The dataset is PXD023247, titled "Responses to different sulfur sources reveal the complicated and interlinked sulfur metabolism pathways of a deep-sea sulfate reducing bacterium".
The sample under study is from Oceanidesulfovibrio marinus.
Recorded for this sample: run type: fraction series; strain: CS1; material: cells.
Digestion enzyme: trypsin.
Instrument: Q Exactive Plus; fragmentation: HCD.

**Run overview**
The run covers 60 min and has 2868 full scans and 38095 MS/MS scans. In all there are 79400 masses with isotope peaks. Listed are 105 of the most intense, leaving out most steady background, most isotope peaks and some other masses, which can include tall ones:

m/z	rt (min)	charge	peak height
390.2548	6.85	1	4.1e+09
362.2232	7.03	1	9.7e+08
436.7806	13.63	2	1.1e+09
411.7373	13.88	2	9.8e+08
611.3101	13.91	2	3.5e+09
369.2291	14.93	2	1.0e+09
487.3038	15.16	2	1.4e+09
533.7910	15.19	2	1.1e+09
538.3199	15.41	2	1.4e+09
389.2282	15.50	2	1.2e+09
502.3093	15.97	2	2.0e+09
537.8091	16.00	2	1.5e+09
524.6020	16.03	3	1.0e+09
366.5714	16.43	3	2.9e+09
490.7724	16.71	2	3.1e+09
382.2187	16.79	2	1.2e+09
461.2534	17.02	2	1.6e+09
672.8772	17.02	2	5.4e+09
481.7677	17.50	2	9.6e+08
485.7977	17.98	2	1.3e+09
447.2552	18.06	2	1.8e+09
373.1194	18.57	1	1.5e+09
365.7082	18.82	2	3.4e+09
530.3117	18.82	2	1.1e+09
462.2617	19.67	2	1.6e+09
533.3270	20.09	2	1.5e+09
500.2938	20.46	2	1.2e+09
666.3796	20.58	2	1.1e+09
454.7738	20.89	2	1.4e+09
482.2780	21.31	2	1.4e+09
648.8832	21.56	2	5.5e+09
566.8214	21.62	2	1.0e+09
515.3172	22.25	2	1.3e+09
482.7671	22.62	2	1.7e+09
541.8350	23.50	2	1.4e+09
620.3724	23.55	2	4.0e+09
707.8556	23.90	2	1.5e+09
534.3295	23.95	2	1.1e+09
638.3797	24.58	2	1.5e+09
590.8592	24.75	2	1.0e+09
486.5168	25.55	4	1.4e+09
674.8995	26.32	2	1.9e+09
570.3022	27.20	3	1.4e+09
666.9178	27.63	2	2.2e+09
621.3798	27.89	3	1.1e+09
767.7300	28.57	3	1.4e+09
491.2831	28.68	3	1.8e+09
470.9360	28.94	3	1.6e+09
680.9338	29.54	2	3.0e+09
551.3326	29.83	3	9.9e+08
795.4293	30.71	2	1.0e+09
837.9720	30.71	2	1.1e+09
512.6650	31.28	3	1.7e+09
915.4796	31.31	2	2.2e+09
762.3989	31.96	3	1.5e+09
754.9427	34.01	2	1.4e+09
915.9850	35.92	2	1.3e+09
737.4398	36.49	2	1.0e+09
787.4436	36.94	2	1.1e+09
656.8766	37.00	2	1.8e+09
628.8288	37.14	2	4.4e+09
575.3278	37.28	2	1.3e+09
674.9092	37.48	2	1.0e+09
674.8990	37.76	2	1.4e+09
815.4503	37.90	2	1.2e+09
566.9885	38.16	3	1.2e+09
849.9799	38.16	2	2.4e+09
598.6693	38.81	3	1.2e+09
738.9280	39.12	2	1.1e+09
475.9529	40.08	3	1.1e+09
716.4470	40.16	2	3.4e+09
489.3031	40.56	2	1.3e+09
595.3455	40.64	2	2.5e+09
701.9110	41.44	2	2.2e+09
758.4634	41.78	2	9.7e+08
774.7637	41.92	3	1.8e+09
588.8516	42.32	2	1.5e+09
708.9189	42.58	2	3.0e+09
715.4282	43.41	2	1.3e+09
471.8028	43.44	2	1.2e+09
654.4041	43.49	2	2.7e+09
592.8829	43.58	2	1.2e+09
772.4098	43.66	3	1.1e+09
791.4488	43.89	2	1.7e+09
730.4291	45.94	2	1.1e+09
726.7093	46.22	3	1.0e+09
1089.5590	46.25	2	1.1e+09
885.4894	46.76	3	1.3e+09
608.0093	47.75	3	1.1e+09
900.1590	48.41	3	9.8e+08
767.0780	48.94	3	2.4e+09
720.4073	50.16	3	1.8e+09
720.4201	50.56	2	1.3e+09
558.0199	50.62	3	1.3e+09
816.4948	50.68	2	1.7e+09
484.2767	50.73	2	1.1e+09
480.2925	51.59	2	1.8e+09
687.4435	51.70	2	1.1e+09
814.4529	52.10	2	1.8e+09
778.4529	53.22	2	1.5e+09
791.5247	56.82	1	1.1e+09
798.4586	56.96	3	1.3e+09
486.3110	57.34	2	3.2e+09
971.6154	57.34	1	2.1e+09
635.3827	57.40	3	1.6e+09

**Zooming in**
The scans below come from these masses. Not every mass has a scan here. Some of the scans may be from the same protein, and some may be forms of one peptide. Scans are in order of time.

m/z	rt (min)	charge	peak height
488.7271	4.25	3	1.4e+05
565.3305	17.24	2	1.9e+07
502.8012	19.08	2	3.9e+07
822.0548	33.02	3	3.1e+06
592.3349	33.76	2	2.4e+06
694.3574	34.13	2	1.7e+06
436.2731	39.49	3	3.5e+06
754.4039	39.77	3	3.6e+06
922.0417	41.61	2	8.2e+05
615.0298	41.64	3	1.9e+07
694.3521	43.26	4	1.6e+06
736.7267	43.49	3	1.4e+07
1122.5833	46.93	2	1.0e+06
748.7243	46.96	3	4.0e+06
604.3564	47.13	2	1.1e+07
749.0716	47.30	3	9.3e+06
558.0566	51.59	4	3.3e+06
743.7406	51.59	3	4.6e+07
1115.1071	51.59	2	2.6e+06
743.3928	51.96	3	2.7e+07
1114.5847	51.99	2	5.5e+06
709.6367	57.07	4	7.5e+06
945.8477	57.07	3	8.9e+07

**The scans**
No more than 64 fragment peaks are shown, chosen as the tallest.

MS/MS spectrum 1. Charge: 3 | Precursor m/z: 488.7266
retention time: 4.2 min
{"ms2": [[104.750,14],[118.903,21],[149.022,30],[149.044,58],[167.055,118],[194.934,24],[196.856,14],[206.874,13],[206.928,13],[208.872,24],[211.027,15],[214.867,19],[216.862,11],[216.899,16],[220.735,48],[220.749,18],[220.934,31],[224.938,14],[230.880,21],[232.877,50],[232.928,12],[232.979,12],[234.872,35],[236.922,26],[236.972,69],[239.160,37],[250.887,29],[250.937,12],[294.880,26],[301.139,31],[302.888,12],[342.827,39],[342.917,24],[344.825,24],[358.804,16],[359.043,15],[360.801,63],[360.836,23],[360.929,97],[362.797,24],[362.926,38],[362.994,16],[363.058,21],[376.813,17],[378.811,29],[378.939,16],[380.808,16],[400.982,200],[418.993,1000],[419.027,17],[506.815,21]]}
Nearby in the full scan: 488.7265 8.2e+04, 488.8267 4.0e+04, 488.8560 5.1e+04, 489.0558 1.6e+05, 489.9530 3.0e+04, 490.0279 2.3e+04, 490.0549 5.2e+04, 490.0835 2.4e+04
Labelled peaks: none
Possible peptides: none found

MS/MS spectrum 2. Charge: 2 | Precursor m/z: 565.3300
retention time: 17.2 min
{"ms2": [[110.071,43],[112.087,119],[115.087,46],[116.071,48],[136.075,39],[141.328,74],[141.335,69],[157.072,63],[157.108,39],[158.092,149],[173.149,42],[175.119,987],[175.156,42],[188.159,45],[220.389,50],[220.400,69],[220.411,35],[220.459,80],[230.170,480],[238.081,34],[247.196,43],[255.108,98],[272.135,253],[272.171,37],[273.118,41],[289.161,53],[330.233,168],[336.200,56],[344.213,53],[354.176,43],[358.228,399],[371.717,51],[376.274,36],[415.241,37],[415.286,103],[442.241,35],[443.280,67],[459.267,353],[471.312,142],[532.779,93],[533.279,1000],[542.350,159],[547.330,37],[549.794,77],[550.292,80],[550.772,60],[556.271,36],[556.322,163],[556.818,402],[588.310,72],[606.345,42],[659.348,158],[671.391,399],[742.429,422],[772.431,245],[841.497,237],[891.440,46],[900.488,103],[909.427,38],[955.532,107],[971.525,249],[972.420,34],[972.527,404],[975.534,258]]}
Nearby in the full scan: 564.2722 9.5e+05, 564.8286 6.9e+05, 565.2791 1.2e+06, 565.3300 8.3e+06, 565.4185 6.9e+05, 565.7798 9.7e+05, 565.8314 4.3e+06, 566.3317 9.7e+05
Labelled peaks: y1 (175.119); y2 (289.161); y4 (459.267); y5 (588.310); y6 (659.348); y7 (772.431); b1 (358.228); b2 (471.312); b3 (542.350); b4 (671.391); b5 (742.429); b6 (841.497); b7 (955.532); y1-H2O (157.108); y1-NH3 (158.092); y2-NH3 (272.135); y4-NH3 (442.241); a1 (330.233); precursor-H2O++ (556.322); precursor-NH3++ (556.818); immonium R-NH3 (112.087); whole tag (230.170)
Possible peptides:
  (tmt)-QLAEAVNR, firm, 99%
Source protein: histidine kinase (E8L03_01605, A0ABX6NAS9)

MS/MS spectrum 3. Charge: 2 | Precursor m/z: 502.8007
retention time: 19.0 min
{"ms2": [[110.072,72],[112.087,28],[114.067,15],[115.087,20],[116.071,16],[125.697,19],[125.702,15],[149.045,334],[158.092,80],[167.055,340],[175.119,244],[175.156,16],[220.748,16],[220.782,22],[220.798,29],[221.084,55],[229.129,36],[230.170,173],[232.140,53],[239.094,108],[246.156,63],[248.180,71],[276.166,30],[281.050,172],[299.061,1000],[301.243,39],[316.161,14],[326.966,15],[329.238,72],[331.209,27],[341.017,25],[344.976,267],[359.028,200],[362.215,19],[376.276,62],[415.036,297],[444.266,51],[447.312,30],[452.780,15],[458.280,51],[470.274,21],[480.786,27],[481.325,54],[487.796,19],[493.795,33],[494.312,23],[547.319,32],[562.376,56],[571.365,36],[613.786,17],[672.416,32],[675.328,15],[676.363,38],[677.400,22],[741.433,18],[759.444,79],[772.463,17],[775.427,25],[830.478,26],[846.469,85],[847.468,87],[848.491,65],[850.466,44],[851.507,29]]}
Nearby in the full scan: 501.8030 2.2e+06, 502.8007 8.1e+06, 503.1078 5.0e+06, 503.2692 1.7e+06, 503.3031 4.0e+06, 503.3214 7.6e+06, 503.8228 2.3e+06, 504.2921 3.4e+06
Labelled peaks: y1 (175.119); y2 (246.156); y5 (547.319); y6 (676.363); b1 (329.238); b2 (458.280); b3 (571.365); b4 (672.416); b5 (759.444); b6 (830.478); y1-NH3 (158.092); y2-NH3 (229.129); y3-NH3 (316.161); b5-H2O (741.433); a1 (301.243); precursor-H2O++ (493.795); immonium R-NH3 (112.087); whole tag (230.170)
Possible peptides:
  (tmt)-VEITSAR, firm, 99%
Source protein: Glucan biosynthesis protein D (E8L03_05290, A0ABX6NCQ1)

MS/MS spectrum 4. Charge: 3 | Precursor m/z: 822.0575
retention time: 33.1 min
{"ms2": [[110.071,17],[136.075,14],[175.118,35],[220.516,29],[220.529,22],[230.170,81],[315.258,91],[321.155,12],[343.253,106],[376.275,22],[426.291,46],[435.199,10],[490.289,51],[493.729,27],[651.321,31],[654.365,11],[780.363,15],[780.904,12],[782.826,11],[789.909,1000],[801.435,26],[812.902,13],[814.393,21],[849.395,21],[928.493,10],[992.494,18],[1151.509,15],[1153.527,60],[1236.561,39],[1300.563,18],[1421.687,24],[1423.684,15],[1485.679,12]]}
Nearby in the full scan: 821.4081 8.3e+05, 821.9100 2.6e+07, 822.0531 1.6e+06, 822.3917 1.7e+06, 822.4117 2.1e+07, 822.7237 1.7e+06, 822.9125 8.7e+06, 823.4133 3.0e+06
Labelled peaks: y1 (376.275); y3 (654.365); y4 (801.435); b5 (849.395); b6++ (493.729); b11++ (782.826); immonium H (110.071); immonium Y (136.075); whole tag (230.170)
Possible peptides:
  (tmt)-DQNFDHYQDDGVFYDK(tmt), good, 90%
Source protein: Glucan biosynthesis protein D (E8L03_05290, A0ABX6NCQ1)

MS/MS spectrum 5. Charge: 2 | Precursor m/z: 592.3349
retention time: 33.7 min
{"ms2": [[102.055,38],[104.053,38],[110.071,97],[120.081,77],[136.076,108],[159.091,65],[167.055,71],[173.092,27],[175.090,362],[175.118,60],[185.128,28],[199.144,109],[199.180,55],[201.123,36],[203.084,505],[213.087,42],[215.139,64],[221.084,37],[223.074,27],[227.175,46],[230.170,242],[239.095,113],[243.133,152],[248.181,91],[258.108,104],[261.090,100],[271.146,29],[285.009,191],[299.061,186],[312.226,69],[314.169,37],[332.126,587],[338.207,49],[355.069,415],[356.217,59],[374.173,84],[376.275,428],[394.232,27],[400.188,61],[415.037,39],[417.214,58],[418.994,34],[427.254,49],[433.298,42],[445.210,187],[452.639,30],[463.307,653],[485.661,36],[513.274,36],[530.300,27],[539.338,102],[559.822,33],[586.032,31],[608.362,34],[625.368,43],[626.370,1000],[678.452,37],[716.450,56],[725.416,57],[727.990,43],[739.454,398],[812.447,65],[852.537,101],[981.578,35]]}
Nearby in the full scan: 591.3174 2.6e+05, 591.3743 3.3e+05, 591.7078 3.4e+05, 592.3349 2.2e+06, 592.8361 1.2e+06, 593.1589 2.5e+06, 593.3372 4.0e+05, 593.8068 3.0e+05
Labelled peaks: y1 (376.275); y2 (463.307); y3 (626.370); y4 (739.454); y5 (852.537); y6 (981.578); b2 (203.084); b3 (332.126); b4 (445.210); y3-H2O (608.362); a2 (175.090); a4 (417.214); int LL-CO (199.180); int EL-CO (215.139); int LL (227.175); int EL (243.133); int ME (261.090); int ELL-H2O (338.207); int ELL (356.217); int MEL (374.173); immonium E (102.055); immonium M (104.053); immonium Y (136.076); whole tag (230.170)
Possible peptides:
  AMELLYSK(tmt), firm, 99%
Source protein: Trigger factor (tig, A0A6P1ZGE1)

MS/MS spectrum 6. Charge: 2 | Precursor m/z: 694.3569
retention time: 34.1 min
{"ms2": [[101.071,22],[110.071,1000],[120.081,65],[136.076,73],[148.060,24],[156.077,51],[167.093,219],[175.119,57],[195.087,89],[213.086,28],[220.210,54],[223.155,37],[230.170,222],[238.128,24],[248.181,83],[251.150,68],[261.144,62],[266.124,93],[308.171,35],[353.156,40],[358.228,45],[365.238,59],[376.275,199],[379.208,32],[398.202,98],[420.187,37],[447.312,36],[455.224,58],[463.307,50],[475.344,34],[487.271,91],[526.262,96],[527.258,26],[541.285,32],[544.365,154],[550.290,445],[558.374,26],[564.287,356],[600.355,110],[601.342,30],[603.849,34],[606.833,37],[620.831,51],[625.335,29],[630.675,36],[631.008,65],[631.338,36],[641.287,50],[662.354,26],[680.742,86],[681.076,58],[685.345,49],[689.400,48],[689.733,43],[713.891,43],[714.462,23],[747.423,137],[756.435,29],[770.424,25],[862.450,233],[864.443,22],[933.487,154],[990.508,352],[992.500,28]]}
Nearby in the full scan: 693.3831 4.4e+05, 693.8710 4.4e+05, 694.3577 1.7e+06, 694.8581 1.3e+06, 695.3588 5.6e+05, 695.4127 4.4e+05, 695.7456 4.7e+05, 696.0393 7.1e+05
Labelled peaks: y1 (148.060); y2 (261.144); y3 (398.202); y4 (455.224); y5 (526.262); y6 (641.287); b1 (358.228); b2 (487.271); b3 (600.355); b4 (747.423); b5 (862.450); b6 (933.487); b7 (990.508); b8++ (564.287); b9++ (620.831); precursor-H2O++ (685.345); int GH-CO (167.093); int GH (195.087); int HL-CO (223.155); int HL (251.150); int AGH (266.124); int GHL (308.171); int AGHL (379.208); immonium Q (101.071); immonium H (110.071); immonium F (120.081); whole tag (230.170)
Possible peptides:
  (tmt)-QELFN(deam)AGHLE, firm, 99%
Source protein: Glucan biosynthesis protein D (E8L03_05290, A0ABX6NCQ1)

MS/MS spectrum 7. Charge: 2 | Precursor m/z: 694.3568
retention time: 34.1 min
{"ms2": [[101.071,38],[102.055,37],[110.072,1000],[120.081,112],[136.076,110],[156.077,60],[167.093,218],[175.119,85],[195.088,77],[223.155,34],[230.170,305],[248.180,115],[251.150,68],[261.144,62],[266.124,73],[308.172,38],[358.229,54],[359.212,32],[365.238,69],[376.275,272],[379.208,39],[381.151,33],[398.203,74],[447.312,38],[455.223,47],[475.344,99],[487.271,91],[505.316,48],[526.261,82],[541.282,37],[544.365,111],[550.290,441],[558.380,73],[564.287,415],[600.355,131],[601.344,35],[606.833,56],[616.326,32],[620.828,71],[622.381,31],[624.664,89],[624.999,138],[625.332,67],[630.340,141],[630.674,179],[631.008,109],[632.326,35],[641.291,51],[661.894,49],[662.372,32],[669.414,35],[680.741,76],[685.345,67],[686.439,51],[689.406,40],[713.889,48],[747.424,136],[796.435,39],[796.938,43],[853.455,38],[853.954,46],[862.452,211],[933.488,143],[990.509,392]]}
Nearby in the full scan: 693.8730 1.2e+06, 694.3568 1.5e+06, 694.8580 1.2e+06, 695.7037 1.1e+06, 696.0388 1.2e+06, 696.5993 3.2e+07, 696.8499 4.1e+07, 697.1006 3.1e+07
Same precursor as scan 6 and at about the same time. The peaks in common include scan 6's b7, b8++, b9++, y2, y3, y4, y5 and y6.
Labelled peaks: y2 (261.144); y3 (398.203); y4 (455.223); y5 (526.261); y6 (641.291); b1 (358.229); b2 (487.271); b3 (600.355); b4 (747.424); b5 (862.452); b6 (933.488); b7 (990.509); b8++ (564.287); b9++ (620.828); precursor-H2O++ (685.345); int GH-CO (167.093); int GH (195.088); int HL-CO (223.155); int HL (251.150); int AGH (266.124); int GHL (308.172); int AGHL (379.208); int N(deam)AGH (381.151); immonium Q (101.071); immonium E (102.055); immonium H (110.072); immonium F (120.081); whole tag (230.170)
Possible peptides:
  (tmt)-QELFN(deam)AGHLE, firm, 99%
Source protein: Glucan biosynthesis protein D (E8L03_05290, A0ABX6NCQ1)

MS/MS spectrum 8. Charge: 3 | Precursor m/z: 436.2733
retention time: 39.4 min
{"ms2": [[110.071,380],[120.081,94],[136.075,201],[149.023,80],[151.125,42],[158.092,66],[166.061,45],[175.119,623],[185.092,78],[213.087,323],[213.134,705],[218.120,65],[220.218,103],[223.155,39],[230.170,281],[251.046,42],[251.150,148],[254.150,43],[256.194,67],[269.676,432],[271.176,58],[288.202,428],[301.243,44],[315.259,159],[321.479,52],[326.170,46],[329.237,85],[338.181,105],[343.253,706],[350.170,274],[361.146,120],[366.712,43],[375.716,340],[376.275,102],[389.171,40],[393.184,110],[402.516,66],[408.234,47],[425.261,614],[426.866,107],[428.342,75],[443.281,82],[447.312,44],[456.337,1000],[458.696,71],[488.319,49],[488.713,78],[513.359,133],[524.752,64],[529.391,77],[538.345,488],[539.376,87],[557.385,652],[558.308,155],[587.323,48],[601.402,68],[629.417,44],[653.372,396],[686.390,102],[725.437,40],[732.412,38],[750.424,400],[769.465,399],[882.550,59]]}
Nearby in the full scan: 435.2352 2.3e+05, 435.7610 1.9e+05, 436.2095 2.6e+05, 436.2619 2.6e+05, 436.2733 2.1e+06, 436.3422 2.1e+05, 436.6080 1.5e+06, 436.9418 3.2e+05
Labelled peaks: y1 (175.119); y2 (288.202); y3 (425.261); y3++ (213.134); y4 (538.345); y4++ (269.676); y5 (653.372); y6 (750.424); y6++ (375.716); b1 (343.253); b2 (456.337); b3 (557.385); b5 (769.465); b6 (882.550); y1-NH3 (158.092); y2-NH3 (271.176); y3-NH3 (408.234); y6-H2O (732.412); y6-H2O++ (366.712); b3-H2O (539.376); a1 (315.259); a2 (428.342); a3 (529.391); int PD-CO (185.092); int PD (213.087); int LH-CO (223.155); int LH (251.150); int PDL (326.170); immonium H (110.071); whole tag (230.170)
Possible peptides:
  (tmt)-LLTPDLHLR, firm, 99%
Source protein: Multiubiquitin (DQK91_20165, A0A6P1ZAT1)

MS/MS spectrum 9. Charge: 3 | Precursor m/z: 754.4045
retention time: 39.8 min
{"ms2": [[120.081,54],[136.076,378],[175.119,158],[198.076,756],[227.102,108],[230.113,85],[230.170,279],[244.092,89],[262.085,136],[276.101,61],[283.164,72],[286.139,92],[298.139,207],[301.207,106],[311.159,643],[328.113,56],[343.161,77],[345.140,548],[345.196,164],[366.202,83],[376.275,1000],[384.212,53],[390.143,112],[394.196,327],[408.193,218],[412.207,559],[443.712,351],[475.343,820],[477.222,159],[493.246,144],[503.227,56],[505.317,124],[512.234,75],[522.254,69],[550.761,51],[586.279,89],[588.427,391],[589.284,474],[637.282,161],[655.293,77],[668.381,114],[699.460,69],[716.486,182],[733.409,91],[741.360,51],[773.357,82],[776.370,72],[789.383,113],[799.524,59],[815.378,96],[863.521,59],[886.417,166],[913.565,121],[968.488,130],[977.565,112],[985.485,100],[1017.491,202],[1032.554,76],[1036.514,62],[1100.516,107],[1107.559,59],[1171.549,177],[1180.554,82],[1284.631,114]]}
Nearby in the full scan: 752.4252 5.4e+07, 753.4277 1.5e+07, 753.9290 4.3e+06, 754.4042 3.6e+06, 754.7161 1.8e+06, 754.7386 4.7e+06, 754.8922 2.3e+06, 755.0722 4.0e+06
Labelled peaks: y1 (376.275); y2 (475.343); y3 (588.427); y4 (716.486); y5 (863.521); y6 (977.565); b1 (345.196); b3 (589.284); b5 (815.378); b6 (886.417); b7 (985.485); b8 (1100.516); b9 (1171.549); b10 (1284.631); y4-NH3 (699.460); y5-CH4SO (799.524); y6-CH4SO (913.565); b8-CH4SO (1036.514); int AVD (286.139); int PEA (298.139); int NM(ox)Q (390.143); int INM(ox)Q (503.227); int PEAVD (512.234); whole tag (230.170)
Possible peptides:
  (tmt)-DPM(ox)PEAVDAINM(ox)QLVK(tmt), firm, 99%
Source protein: Uncharacterized protein (E8L03_18490, A0ABX6NJM2)

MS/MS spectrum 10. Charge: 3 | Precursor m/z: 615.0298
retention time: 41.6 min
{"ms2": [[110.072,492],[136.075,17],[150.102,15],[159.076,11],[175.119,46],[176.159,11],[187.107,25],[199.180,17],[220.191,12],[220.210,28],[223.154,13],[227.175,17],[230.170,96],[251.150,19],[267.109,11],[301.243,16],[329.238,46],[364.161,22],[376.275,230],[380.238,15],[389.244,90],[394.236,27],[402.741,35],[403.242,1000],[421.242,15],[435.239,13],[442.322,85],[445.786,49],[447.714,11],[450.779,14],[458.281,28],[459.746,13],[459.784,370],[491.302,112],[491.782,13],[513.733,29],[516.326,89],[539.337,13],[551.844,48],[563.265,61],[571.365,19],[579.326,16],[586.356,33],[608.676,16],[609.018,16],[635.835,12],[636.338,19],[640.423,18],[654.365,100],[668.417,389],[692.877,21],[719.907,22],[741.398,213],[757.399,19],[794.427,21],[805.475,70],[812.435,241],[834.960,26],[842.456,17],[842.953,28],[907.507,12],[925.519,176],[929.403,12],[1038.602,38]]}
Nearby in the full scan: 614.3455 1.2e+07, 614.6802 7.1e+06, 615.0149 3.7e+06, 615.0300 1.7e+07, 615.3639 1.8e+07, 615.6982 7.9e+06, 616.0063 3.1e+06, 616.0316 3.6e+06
Labelled peaks: y1 (376.275); y2 (491.302); y3 (654.365); y4 (741.398); y5 (812.435); y6 (925.519); y7 (1038.602); b1 (329.238); b2 (442.322); b4 (668.417); b5 (805.475); b5++ (403.242); b6++ (459.784); b7++ (516.326); b8++ (551.844); y5-H2O (794.427); y6-H2O (907.507); y8-H2O++ (579.326); b5-H2O++ (394.236); b6-H2O++ (450.779); b9-H2O++ (586.356); a1 (301.243); a4 (640.423); int AS (159.076); int LL-CO (199.180); int HL-CO (223.154); int LL (227.175); int HL (251.150); int EH (267.109); int PEH (364.161); immonium H (110.072); immonium Y (136.075); whole tag (230.170)
Possible peptides:
  (tmt)-VIPEHLLASYDK(tmt), firm, 99%
Source protein: HIT domain-containing protein (DQK91_06270, A0A6P1ZLS6)

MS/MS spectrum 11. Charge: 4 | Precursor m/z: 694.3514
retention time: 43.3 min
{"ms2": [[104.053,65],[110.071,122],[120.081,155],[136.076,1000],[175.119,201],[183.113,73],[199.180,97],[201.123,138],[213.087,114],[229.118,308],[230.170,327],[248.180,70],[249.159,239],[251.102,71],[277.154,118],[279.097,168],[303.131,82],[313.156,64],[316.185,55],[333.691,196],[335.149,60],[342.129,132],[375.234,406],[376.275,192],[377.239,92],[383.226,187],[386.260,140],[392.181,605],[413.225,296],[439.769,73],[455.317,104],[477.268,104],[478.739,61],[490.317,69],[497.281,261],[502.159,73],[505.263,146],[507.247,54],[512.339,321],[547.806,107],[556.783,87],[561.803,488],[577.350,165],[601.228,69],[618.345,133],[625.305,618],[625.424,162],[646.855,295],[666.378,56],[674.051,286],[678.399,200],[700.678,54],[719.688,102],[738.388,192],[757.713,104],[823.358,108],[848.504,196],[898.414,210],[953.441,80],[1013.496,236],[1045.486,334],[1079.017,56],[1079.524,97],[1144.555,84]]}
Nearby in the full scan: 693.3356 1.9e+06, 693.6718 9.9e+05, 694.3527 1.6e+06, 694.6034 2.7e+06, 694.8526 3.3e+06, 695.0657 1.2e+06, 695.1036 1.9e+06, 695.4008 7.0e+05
Labelled peaks: y1 (175.119); y3 (413.225); y5 (625.305); y5++ (313.156); y6 (738.388); y7 (898.414); y8 (1045.486); y9 (1144.555); y13++ (823.358); y15+++ (700.678); y16++ (1079.017); y16+++ (719.688); b2 (229.118); b3 (392.181); b4 (505.263); b5 (618.345); a2 (201.123); a4 (477.268); int PD (213.087); int YI-CO (249.159); int DY-CO (251.102); int YI (277.154); int DY (279.097); int PDE (342.129); int PK(tmt) (455.317); int PDEC(cam) (502.159); int GPK(tmt) (512.339); int PDEC(cam)V (601.228); int LGPK(tmt) (625.424); immonium H (110.071); immonium F (120.081); immonium Y (136.076); whole tag (230.170); y16++ 13C (1079.524)
Possible peptides:
  IDYILGPK(tmt)PDEC(cam)VFC(cam)LPDHTR, firm, 99%
Source protein: HIT domain-containing protein (DQK91_06270, A0A6P1ZLS6)

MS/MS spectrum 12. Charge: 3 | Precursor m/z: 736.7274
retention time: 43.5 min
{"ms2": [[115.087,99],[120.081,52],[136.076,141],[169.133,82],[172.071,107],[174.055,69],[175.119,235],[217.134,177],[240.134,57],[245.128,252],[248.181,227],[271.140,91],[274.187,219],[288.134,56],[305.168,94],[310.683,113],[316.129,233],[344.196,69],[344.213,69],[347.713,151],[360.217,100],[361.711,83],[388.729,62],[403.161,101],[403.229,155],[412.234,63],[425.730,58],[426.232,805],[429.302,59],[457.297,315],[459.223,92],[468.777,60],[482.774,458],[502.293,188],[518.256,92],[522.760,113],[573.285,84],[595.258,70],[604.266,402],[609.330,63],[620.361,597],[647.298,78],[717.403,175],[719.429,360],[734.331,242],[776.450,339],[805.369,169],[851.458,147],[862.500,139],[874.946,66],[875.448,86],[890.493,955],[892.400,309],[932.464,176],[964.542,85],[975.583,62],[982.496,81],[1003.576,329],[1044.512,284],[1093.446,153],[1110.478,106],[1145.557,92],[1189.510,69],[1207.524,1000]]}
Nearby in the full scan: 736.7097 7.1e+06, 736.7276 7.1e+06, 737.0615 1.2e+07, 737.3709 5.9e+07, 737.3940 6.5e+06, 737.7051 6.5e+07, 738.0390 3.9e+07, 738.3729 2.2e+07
Labelled peaks: y1 (175.119); y7 (717.403); y10 (1044.512); y10++ (522.760); y11 (1145.557); y11++ (573.285); b5 (609.330); b5++ (305.168); b6++ (361.711); b7 (851.458); b7++ (426.232); b8 (964.542); b8++ (482.774); int GGG (172.071); immonium F (120.081)
Possible peptides:
  (tmt)-AHGGGIELVTPDDGPGALFR, good, 90%
Source protein: histidine kinase (E8L03_01605, A0ABX6NAS9)

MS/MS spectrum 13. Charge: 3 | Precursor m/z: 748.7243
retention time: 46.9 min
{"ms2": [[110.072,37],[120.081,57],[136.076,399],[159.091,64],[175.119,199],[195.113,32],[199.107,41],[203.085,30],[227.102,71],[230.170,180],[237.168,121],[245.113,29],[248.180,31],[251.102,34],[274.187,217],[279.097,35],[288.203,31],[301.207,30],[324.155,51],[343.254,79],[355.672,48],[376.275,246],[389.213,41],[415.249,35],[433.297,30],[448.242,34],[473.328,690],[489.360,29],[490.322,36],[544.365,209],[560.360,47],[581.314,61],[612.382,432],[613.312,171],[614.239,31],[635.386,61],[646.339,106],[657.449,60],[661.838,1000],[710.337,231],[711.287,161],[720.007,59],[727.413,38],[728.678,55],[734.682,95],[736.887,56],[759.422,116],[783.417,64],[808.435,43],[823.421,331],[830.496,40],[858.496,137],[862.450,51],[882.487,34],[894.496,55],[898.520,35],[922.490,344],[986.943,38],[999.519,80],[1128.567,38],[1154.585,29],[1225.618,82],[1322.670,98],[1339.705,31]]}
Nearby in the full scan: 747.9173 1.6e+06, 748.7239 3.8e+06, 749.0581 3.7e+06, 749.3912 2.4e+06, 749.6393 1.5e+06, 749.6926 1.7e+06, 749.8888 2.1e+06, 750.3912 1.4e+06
Labelled peaks: y1 (175.119); y2 (288.203); y5 (612.382); y6 (727.413); y9 (999.519); y10 (1128.567); y11 (1225.618); y11++ (613.312); y12 (1322.670); y12++ (661.838); b1 (301.207); b2 (448.242); b4 (710.337); b5 (823.421); b6 (922.490); b4-CH4SO (646.339); b5-CH4SO (759.422); b6-CH4SO (858.496); a6 (894.496); int PP (195.113); int PE-CO (199.107); int PE (227.102); int PPE (324.155); int PEGSQD (614.239); immonium F (120.081); whole tag (230.170)
Possible peptides:
  (tmt)-AM(ox)FDLVPPEGSQDPINIR, firm, 99%
Source protein: Glucan biosynthesis protein D (E8L03_05290, A0ABX6NCQ1)

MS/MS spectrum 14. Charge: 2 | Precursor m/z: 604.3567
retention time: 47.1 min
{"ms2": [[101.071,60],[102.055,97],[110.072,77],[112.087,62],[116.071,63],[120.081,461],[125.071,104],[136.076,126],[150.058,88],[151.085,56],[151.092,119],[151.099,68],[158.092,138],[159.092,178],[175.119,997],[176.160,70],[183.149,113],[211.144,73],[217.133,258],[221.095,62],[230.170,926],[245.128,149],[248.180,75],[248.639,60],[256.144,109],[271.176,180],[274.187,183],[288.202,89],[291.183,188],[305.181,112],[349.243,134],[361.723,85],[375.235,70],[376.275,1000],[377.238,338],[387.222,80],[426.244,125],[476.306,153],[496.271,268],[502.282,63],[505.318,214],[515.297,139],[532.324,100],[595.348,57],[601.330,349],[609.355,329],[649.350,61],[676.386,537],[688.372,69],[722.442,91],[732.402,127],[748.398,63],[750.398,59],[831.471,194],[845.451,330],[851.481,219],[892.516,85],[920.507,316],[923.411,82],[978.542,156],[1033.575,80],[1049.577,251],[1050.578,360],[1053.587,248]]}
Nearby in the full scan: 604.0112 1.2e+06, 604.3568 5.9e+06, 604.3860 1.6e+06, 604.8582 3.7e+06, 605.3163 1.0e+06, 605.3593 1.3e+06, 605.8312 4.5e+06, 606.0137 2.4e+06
Labelled peaks: y1 (175.119); y2 (288.202); y4 (532.324); y6 (732.402); y7 (831.471); b1 (377.238); b2 (476.306); b4 (676.386); b6 (920.507); y1-NH3 (158.092); y2-NH3 (271.176); y4-NH3 (515.297); a1 (349.243); a6 (892.516); precursor-H2O++ (595.348); immonium E (102.055); immonium R-NH3 (112.087); immonium F (120.081); whole tag (230.170)
Possible peptides:
  (tmt)-FVEAPFLR, firm, 99%
Source protein: Acyltransferase 3 domain-containing protein (DQK91_15070, A0A6P1ZI71)

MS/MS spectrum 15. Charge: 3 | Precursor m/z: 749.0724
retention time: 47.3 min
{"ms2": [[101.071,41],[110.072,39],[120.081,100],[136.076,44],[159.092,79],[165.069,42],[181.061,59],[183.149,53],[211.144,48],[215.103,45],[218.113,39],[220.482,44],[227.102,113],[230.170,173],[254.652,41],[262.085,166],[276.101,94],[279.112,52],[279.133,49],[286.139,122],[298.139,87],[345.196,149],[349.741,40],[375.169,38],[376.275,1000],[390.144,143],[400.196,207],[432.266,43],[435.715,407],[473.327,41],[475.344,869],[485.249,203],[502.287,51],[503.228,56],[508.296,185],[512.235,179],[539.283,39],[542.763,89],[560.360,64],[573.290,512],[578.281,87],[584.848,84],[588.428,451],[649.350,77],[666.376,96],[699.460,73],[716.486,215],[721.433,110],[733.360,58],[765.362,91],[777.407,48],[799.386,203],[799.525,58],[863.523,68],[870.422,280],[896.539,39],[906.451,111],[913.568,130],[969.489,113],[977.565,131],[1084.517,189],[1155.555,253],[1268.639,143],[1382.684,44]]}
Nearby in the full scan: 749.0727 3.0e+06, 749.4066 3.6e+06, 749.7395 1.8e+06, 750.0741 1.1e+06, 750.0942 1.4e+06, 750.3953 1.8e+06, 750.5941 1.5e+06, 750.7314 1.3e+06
Compared with scan 9, the neutral mass is about 16.00 Da lighter. The peaks in common include scan 9's b1, y1, y2, y3, y4, y5 and y6. Shifted by that mass: that scan's b3 to 573.290, b5 to 799.386, b6 to 870.422, b7 to 969.489, b8 to 1084.517.
Labelled peaks: y1 (376.275); y2 (475.344); y3 (588.428); y4 (716.486); y5 (863.523); y5++ (432.266); y6 (977.565); b1 (345.196); b3 (573.290); b5 (799.386); b6 (870.422); b7 (969.489); b8 (1084.517); b9 (1155.555); b10 (1268.639); b11 (1382.684); y4-NH3 (699.460); y5-CH4SO (799.525); y6-CH4SO (913.568); int VD (215.103); int PE (227.102); int NM(ox) (262.085); int M(ox)Q (276.101); int AVD (286.139); int PEA (298.139); int INM(ox) (375.169); int NM(ox)Q (390.144); int INM(ox)Q (503.228); int PEAVD (512.235); immonium Q (101.071); whole tag (230.170)
Possible peptides:
  (tmt)-DPMPEAVDAINM(ox)QLVK(tmt), firm, 99%
Source protein: Uncharacterized protein (E8L03_18490, A0ABX6NJM2)

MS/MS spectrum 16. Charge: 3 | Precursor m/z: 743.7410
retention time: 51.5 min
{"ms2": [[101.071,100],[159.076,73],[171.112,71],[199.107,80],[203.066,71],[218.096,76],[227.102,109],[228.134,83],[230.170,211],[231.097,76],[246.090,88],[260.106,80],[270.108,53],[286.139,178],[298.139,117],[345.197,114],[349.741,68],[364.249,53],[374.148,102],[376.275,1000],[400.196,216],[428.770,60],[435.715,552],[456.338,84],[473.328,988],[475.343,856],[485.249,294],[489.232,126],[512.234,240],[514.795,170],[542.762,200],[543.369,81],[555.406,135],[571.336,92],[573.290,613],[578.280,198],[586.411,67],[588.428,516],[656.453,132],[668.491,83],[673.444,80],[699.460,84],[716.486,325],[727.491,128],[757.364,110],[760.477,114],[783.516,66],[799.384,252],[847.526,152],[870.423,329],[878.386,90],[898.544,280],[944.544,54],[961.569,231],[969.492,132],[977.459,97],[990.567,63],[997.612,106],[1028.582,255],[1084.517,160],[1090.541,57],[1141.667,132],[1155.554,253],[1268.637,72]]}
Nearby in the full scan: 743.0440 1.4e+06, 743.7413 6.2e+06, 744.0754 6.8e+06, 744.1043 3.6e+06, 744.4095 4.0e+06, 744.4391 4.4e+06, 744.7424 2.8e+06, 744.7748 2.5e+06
Relative to scan 15, this peptide measures about 15.99 Da lighter. Shared peaks include that scan's b7, b8, b9, b10, y1, y2, y3 and y4. Shifted by that mass: scan 15's y5 to 847.526, y6 to 961.569.
Labelled peaks: y1 (376.275); y2 (475.343); y3 (588.428); y4 (716.486); y5 (847.526); y6 (961.569); b1 (345.197); b3 (573.290); b5 (799.384); b6 (870.423); b7 (969.492); b8 (1084.517); b9 (1155.554); b10 (1268.637); y4-NH3 (699.460); y6-NH3 (944.544); int AV (171.112); int PE-CO (199.107); int NM-CO (218.096); int PE (227.102); int IN (228.134); int NM (246.090); int MQ (260.106); int AVD (286.139); int PEA (298.139); int NMQ (374.148); int PEAVD (512.234); immonium Q (101.071); whole tag (230.170)
Possible peptides:
  (tmt)-DPMPEAVDAINMQLVK(tmt), firm, 99%
Source protein: Uncharacterized protein (E8L03_18490, A0ABX6NJM2)

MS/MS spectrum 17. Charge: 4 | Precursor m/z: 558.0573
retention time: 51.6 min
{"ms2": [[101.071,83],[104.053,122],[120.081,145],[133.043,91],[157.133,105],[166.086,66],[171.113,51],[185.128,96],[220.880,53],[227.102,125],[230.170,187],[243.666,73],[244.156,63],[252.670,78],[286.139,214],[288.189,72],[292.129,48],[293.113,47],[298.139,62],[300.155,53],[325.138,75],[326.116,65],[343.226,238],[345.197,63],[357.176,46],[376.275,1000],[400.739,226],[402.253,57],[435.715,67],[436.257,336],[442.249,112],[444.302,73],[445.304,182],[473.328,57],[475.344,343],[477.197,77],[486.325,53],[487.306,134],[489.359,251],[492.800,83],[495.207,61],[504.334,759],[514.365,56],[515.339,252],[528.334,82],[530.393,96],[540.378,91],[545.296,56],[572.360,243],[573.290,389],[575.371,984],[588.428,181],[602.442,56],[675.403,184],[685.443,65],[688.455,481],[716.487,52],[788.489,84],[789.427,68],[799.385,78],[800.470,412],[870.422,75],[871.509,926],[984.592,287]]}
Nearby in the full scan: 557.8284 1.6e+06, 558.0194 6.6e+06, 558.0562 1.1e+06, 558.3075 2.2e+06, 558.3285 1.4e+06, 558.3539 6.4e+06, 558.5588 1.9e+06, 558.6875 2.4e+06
Same neutral mass as scan 16, in a different charge state and at about the same time. Recurring here: scan 16's b1, b3, b5, b6, y1, y2, y3 and y4.
Labelled peaks: y1 (376.275); y2 (475.344); y3 (588.428); y4 (716.487); b1 (345.197); b2 (442.249); b3 (573.290); b5 (799.385); b6 (870.422); a3 (545.296); int AVD (286.139); int PEA (298.139); int EAV (300.155); int AVDA (357.176); immonium Q (101.071); immonium M (104.053); whole tag (230.170)
Possible peptides:
  (tmt)-DPMPEAVDAINMQLVK(tmt), firm, 99%
Source protein: Uncharacterized protein (E8L03_18490, A0ABX6NJM2)
Likely interfering peptide: (tmt)-TAIGLDAILAQK(tmt) (3+), giving b2 (402.253); y2 (504.334); b3 (515.339); b4 (572.360); y3 (575.371); b5 (685.443); y4 (688.455); b6 (800.470); b7 (871.509); b8 (984.592)

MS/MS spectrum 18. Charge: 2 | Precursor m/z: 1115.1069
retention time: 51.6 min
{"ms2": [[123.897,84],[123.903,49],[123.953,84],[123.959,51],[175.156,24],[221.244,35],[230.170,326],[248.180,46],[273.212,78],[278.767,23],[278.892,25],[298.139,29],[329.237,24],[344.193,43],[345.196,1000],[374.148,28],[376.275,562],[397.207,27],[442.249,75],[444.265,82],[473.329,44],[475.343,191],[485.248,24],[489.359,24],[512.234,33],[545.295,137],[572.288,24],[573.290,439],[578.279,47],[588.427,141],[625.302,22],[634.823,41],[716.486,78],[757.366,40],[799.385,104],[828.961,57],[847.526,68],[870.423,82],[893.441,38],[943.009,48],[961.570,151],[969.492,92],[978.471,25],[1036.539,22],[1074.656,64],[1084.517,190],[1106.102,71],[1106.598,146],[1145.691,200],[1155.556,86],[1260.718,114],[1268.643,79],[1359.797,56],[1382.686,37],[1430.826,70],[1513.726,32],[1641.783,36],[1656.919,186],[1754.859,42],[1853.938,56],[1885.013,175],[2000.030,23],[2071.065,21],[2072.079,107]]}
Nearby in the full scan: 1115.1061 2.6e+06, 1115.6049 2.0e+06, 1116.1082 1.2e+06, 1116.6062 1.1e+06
The same neutral mass as scan 17, in a different charge state and at about the same time. The peaks in common include that scan's b2, b3, b5, b6, y1, y2, y3 and y4.
Labelled peaks: y1 (376.275); y2 (475.343); y3 (588.427); y4 (716.486); y5 (847.526); y6 (961.570); y7 (1074.656); y8 (1145.691); y9 (1260.718); y10 (1359.797); y11 (1430.826); y13 (1656.919); y13++ (828.961); y15 (1885.013); y15++ (943.009); b1 (345.196); b2 (442.249); b3 (573.290); b5 (799.385); b6 (870.423); b7 (969.492); b8 (1084.517); b9 (1155.556); b10 (1268.643); b11 (1382.686); b12 (1513.726); b13 (1641.783); b14 (1754.859); b15 (1853.938); a3 (545.295); precursor-H2O++ (1106.102); precursor-NH3++ (1106.598); int PEA (298.139); int NMQ (374.148); int PEAV (397.207); int PEAVD (512.234); int PMPEAV (625.302); whole tag (230.170)
Possible peptides:
  (tmt)-DPMPEAVDAINMQLVK(tmt), firm, 99%
Source protein: Uncharacterized protein (E8L03_18490, A0ABX6NJM2)

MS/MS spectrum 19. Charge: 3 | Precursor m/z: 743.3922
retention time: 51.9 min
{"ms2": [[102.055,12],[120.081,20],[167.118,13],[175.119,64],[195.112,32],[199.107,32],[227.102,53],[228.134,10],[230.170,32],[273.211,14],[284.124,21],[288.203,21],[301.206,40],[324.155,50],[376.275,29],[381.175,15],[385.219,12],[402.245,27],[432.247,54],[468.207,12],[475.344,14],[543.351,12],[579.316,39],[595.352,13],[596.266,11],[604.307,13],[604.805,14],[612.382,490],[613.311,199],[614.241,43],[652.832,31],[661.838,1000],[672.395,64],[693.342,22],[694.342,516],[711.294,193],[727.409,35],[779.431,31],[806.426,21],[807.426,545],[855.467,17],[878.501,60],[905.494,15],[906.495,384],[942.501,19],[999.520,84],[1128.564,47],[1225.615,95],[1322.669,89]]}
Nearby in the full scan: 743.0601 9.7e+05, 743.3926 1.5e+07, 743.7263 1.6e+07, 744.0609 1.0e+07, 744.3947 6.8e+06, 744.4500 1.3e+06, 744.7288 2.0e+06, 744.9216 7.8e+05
Against scan 13, the neutral mass is about 16.00 Da lighter. Shared peaks include that scan's y5, y6, y9, y10, y11, y11++, y12 and y12++. Moved by the same mass: that scan's b2 to 432.247, b4 to 694.342, b5 to 807.426, b6 to 906.495.
Labelled peaks: y1 (175.119); y2 (288.203); y3 (402.245); y5 (612.382); y6 (727.409); y7 (855.467); y8 (942.501); y9 (999.520); y10 (1128.564); y11 (1225.615); y11++ (613.311); y12 (1322.669); y12++ (661.838); b1 (301.206); b2 (432.247); b3 (579.316); b4 (694.342); b5 (807.426); b6 (906.495); y3-NH3 (385.219); y5-NH3 (595.352); y11-H2O++ (604.307); y12-H2O++ (652.832); a1 (273.211); a5 (779.431); a6 (878.501); int PP-CO (167.118); int PP (195.112); int PE-CO (199.107); int PE (227.102); int IN (228.134); int PEG (284.124); int PPE (324.155); int PPEG (381.175); int PPEGS (468.207); int PPEGSQ (596.266); int PEGSQD (614.241); immonium E (102.055); immonium F (120.081); whole tag (230.170); y11-H2O++ 13C (604.805)
Possible peptides:
  (tmt)-AMFDLVPPEGSQDPINIR, firm, 99%
Source protein: Glucan biosynthesis protein D (E8L03_05290, A0ABX6NCQ1)

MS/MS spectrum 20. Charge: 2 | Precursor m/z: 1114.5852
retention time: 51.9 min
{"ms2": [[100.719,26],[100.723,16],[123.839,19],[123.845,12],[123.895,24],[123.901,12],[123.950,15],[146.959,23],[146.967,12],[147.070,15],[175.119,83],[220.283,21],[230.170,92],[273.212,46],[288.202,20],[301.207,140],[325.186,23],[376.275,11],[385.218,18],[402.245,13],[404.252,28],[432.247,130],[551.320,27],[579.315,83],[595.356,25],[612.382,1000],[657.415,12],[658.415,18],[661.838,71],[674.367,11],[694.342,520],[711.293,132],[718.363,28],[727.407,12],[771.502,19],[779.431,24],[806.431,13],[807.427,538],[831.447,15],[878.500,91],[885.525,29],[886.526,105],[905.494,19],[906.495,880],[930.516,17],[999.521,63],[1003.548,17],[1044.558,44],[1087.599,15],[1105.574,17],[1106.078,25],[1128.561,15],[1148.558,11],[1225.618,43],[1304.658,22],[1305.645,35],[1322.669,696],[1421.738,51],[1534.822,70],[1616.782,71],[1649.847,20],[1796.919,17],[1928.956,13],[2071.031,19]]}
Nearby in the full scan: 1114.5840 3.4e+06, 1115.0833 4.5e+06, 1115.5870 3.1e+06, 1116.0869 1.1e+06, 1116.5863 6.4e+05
The same neutral mass as scan 19, at another charge and at about the same time. Shared peaks include that scan's y3, y5, y6, y9, y10, y11, y12 and y12++.
Labelled peaks: y1 (175.119); y2 (288.202); y3 (402.245); y5 (612.382); y6 (727.407); y9 (999.521); y10 (1128.561); y11 (1225.618); y12 (1322.669); y12++ (661.838); y13 (1421.738); y14 (1534.822); y15 (1649.847); y16 (1796.919); b1 (301.207); b2 (432.247); b3 (579.315); b4 (694.342); b5 (807.427); b6 (906.495); b7 (1003.548); b13 (1616.782); y3-NH3 (385.218); y5-NH3 (595.356); y12-H2O (1304.658); y12-NH3 (1305.645); a1 (273.212); a2 (404.252); a3 (551.320); a5 (779.431); a6 (878.500); precursor-H2O++ (1105.574); precursor-NH3++ (1106.078); int PIN (325.186); whole tag (230.170)
Possible peptides:
  (tmt)-AMFDLVPPEGSQDPINIR, firm, 99%
Source protein: Glucan biosynthesis protein D (E8L03_05290, A0ABX6NCQ1)

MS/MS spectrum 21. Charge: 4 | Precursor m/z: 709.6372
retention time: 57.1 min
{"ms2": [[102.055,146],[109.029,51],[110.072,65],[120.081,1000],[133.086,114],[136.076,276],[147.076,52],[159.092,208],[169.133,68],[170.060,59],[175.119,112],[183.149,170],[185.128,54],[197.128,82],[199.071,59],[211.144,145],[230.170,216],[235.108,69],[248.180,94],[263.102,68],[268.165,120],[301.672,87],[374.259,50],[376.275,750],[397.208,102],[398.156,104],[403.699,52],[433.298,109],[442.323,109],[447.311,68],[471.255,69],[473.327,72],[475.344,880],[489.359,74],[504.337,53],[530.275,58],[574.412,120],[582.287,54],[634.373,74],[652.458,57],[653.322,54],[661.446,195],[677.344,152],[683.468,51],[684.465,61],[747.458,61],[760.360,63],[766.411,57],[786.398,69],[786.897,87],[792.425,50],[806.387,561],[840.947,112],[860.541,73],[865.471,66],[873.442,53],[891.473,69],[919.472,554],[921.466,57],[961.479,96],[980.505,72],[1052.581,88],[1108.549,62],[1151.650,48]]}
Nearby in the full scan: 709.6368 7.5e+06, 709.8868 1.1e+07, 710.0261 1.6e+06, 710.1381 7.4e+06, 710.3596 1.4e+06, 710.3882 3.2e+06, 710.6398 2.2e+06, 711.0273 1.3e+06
Labelled peaks: y1 (376.275); y2 (475.344); y3 (574.412); y4 (661.446); y7 (1052.581); y8 (1151.650); b3 (530.275); b4 (677.344); b5 (806.387); b6 (919.472); a6 (891.473); int LP-CO (183.149); int AL (185.128); int LP (211.144); int DF-CO (235.108); int DF (263.102); int PLG (268.165); int PLGE (397.208); int PLGEGQ (582.287); immonium E (102.055); immonium F (120.081); whole tag (230.170)
Possible peptides:
  (tmt)-ADNFELPLGEGQALVDFESVVK(tmt), good, 90%
Source protein: Trigger factor (tig, A0A6P1ZGE1)

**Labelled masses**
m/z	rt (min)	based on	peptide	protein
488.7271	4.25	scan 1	unlabelled	-
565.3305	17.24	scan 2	(tmt)-QLAEAVNR	histidine kinase (A0ABX6NAS9)
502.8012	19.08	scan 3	(tmt)-VEITSAR	Glucan biosynthesis protein D (A0ABX6NCQ1)
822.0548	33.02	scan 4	(tmt)-DQNFDHYQDDGVFYDK(tmt)	Glucan biosynthesis protein D (A0ABX6NCQ1)
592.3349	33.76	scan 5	AMELLYSK(tmt)	tig
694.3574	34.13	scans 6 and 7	(tmt)-QELFN(deam)AGHLE	Glucan biosynthesis protein D (A0ABX6NCQ1)
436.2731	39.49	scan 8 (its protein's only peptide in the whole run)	(tmt)-LLTPDLHLR	Multiubiquitin (A0A6P1ZAT1) (rests on one peptide)
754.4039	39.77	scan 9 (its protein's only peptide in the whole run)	(tmt)-DPM(ox)PEAVDAINM(ox)QLVK(tmt)	Uncharacterized protein (A0ABX6NJM2) (rests on one peptide)
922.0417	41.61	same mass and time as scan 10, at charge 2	(tmt)-VIPEHLLASYDK(tmt)	HIT domain-containing protein (A0A6P1ZLS6)
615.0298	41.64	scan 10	(tmt)-VIPEHLLASYDK(tmt)	HIT domain-containing protein (A0A6P1ZLS6)
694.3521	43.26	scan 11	IDYILGPK(tmt)PDEC(cam)VFC(cam)LPDHTR	HIT domain-containing protein (A0A6P1ZLS6)
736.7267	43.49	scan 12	(tmt)-AHGGGIELVTPDDGPGALFR	histidine kinase (A0ABX6NAS9)
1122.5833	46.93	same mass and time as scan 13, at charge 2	(tmt)-AM(ox)FDLVPPEGSQDPINIR	Glucan biosynthesis protein D (A0ABX6NCQ1)
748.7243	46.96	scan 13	(tmt)-AM(ox)FDLVPPEGSQDPINIR	Glucan biosynthesis protein D (A0ABX6NCQ1)
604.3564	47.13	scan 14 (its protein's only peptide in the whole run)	(tmt)-FVEAPFLR	Acyltransferase 3 domain-containing protein (A0A6P1ZI71) (rests on one peptide)
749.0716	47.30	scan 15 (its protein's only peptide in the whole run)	(tmt)-DPMPEAVDAINM(ox)QLVK(tmt)	Uncharacterized protein (A0ABX6NJM2) (rests on one peptide)
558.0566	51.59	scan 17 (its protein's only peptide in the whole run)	(tmt)-DPMPEAVDAINMQLVK(tmt)	Uncharacterized protein (A0ABX6NJM2) (rests on one peptide)
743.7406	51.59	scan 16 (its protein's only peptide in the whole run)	(tmt)-DPMPEAVDAINMQLVK(tmt)	Uncharacterized protein (A0ABX6NJM2) (rests on one peptide)
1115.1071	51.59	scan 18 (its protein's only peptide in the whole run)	(tmt)-DPMPEAVDAINMQLVK(tmt)	Uncharacterized protein (A0ABX6NJM2) (rests on one peptide)
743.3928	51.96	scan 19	(tmt)-AMFDLVPPEGSQDPINIR	Glucan biosynthesis protein D (A0ABX6NCQ1)
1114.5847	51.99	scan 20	(tmt)-AMFDLVPPEGSQDPINIR	Glucan biosynthesis protein D (A0ABX6NCQ1)
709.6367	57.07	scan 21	(tmt)-ADNFELPLGEGQALVDFESVVK(tmt)	tig
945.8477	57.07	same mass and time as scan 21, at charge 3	(tmt)-ADNFELPLGEGQALVDFESVVK(tmt)	tig

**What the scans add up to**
- Scans 2 and 12: 2 peptides of histidine kinase (E8L03_01605, A0ABX6NAS9). These scans cover residues 223-230 and 559-578 of its 598 residues.
- Scans 3, 4, 6, 7, 13, 19 and 20: 4 peptides of Glucan biosynthesis protein D (E8L03_05290, A0ABX6NCQ1). These scans cover residues 333-348, 468-474, 484-501 and 527-536 of its 536 residues.
- Scans 5 and 21: 2 peptides of Trigger factor (tig, A0A6P1ZGE1). These scans cover residues 185-206 and 415-422 of its 451 residues.
- Scans 10 and 11: 2 peptides of HIT domain-containing protein (DQK91_06270, A0A6P1ZLS6). These scans cover residues 10-30 and 141-152 of its 163 residues.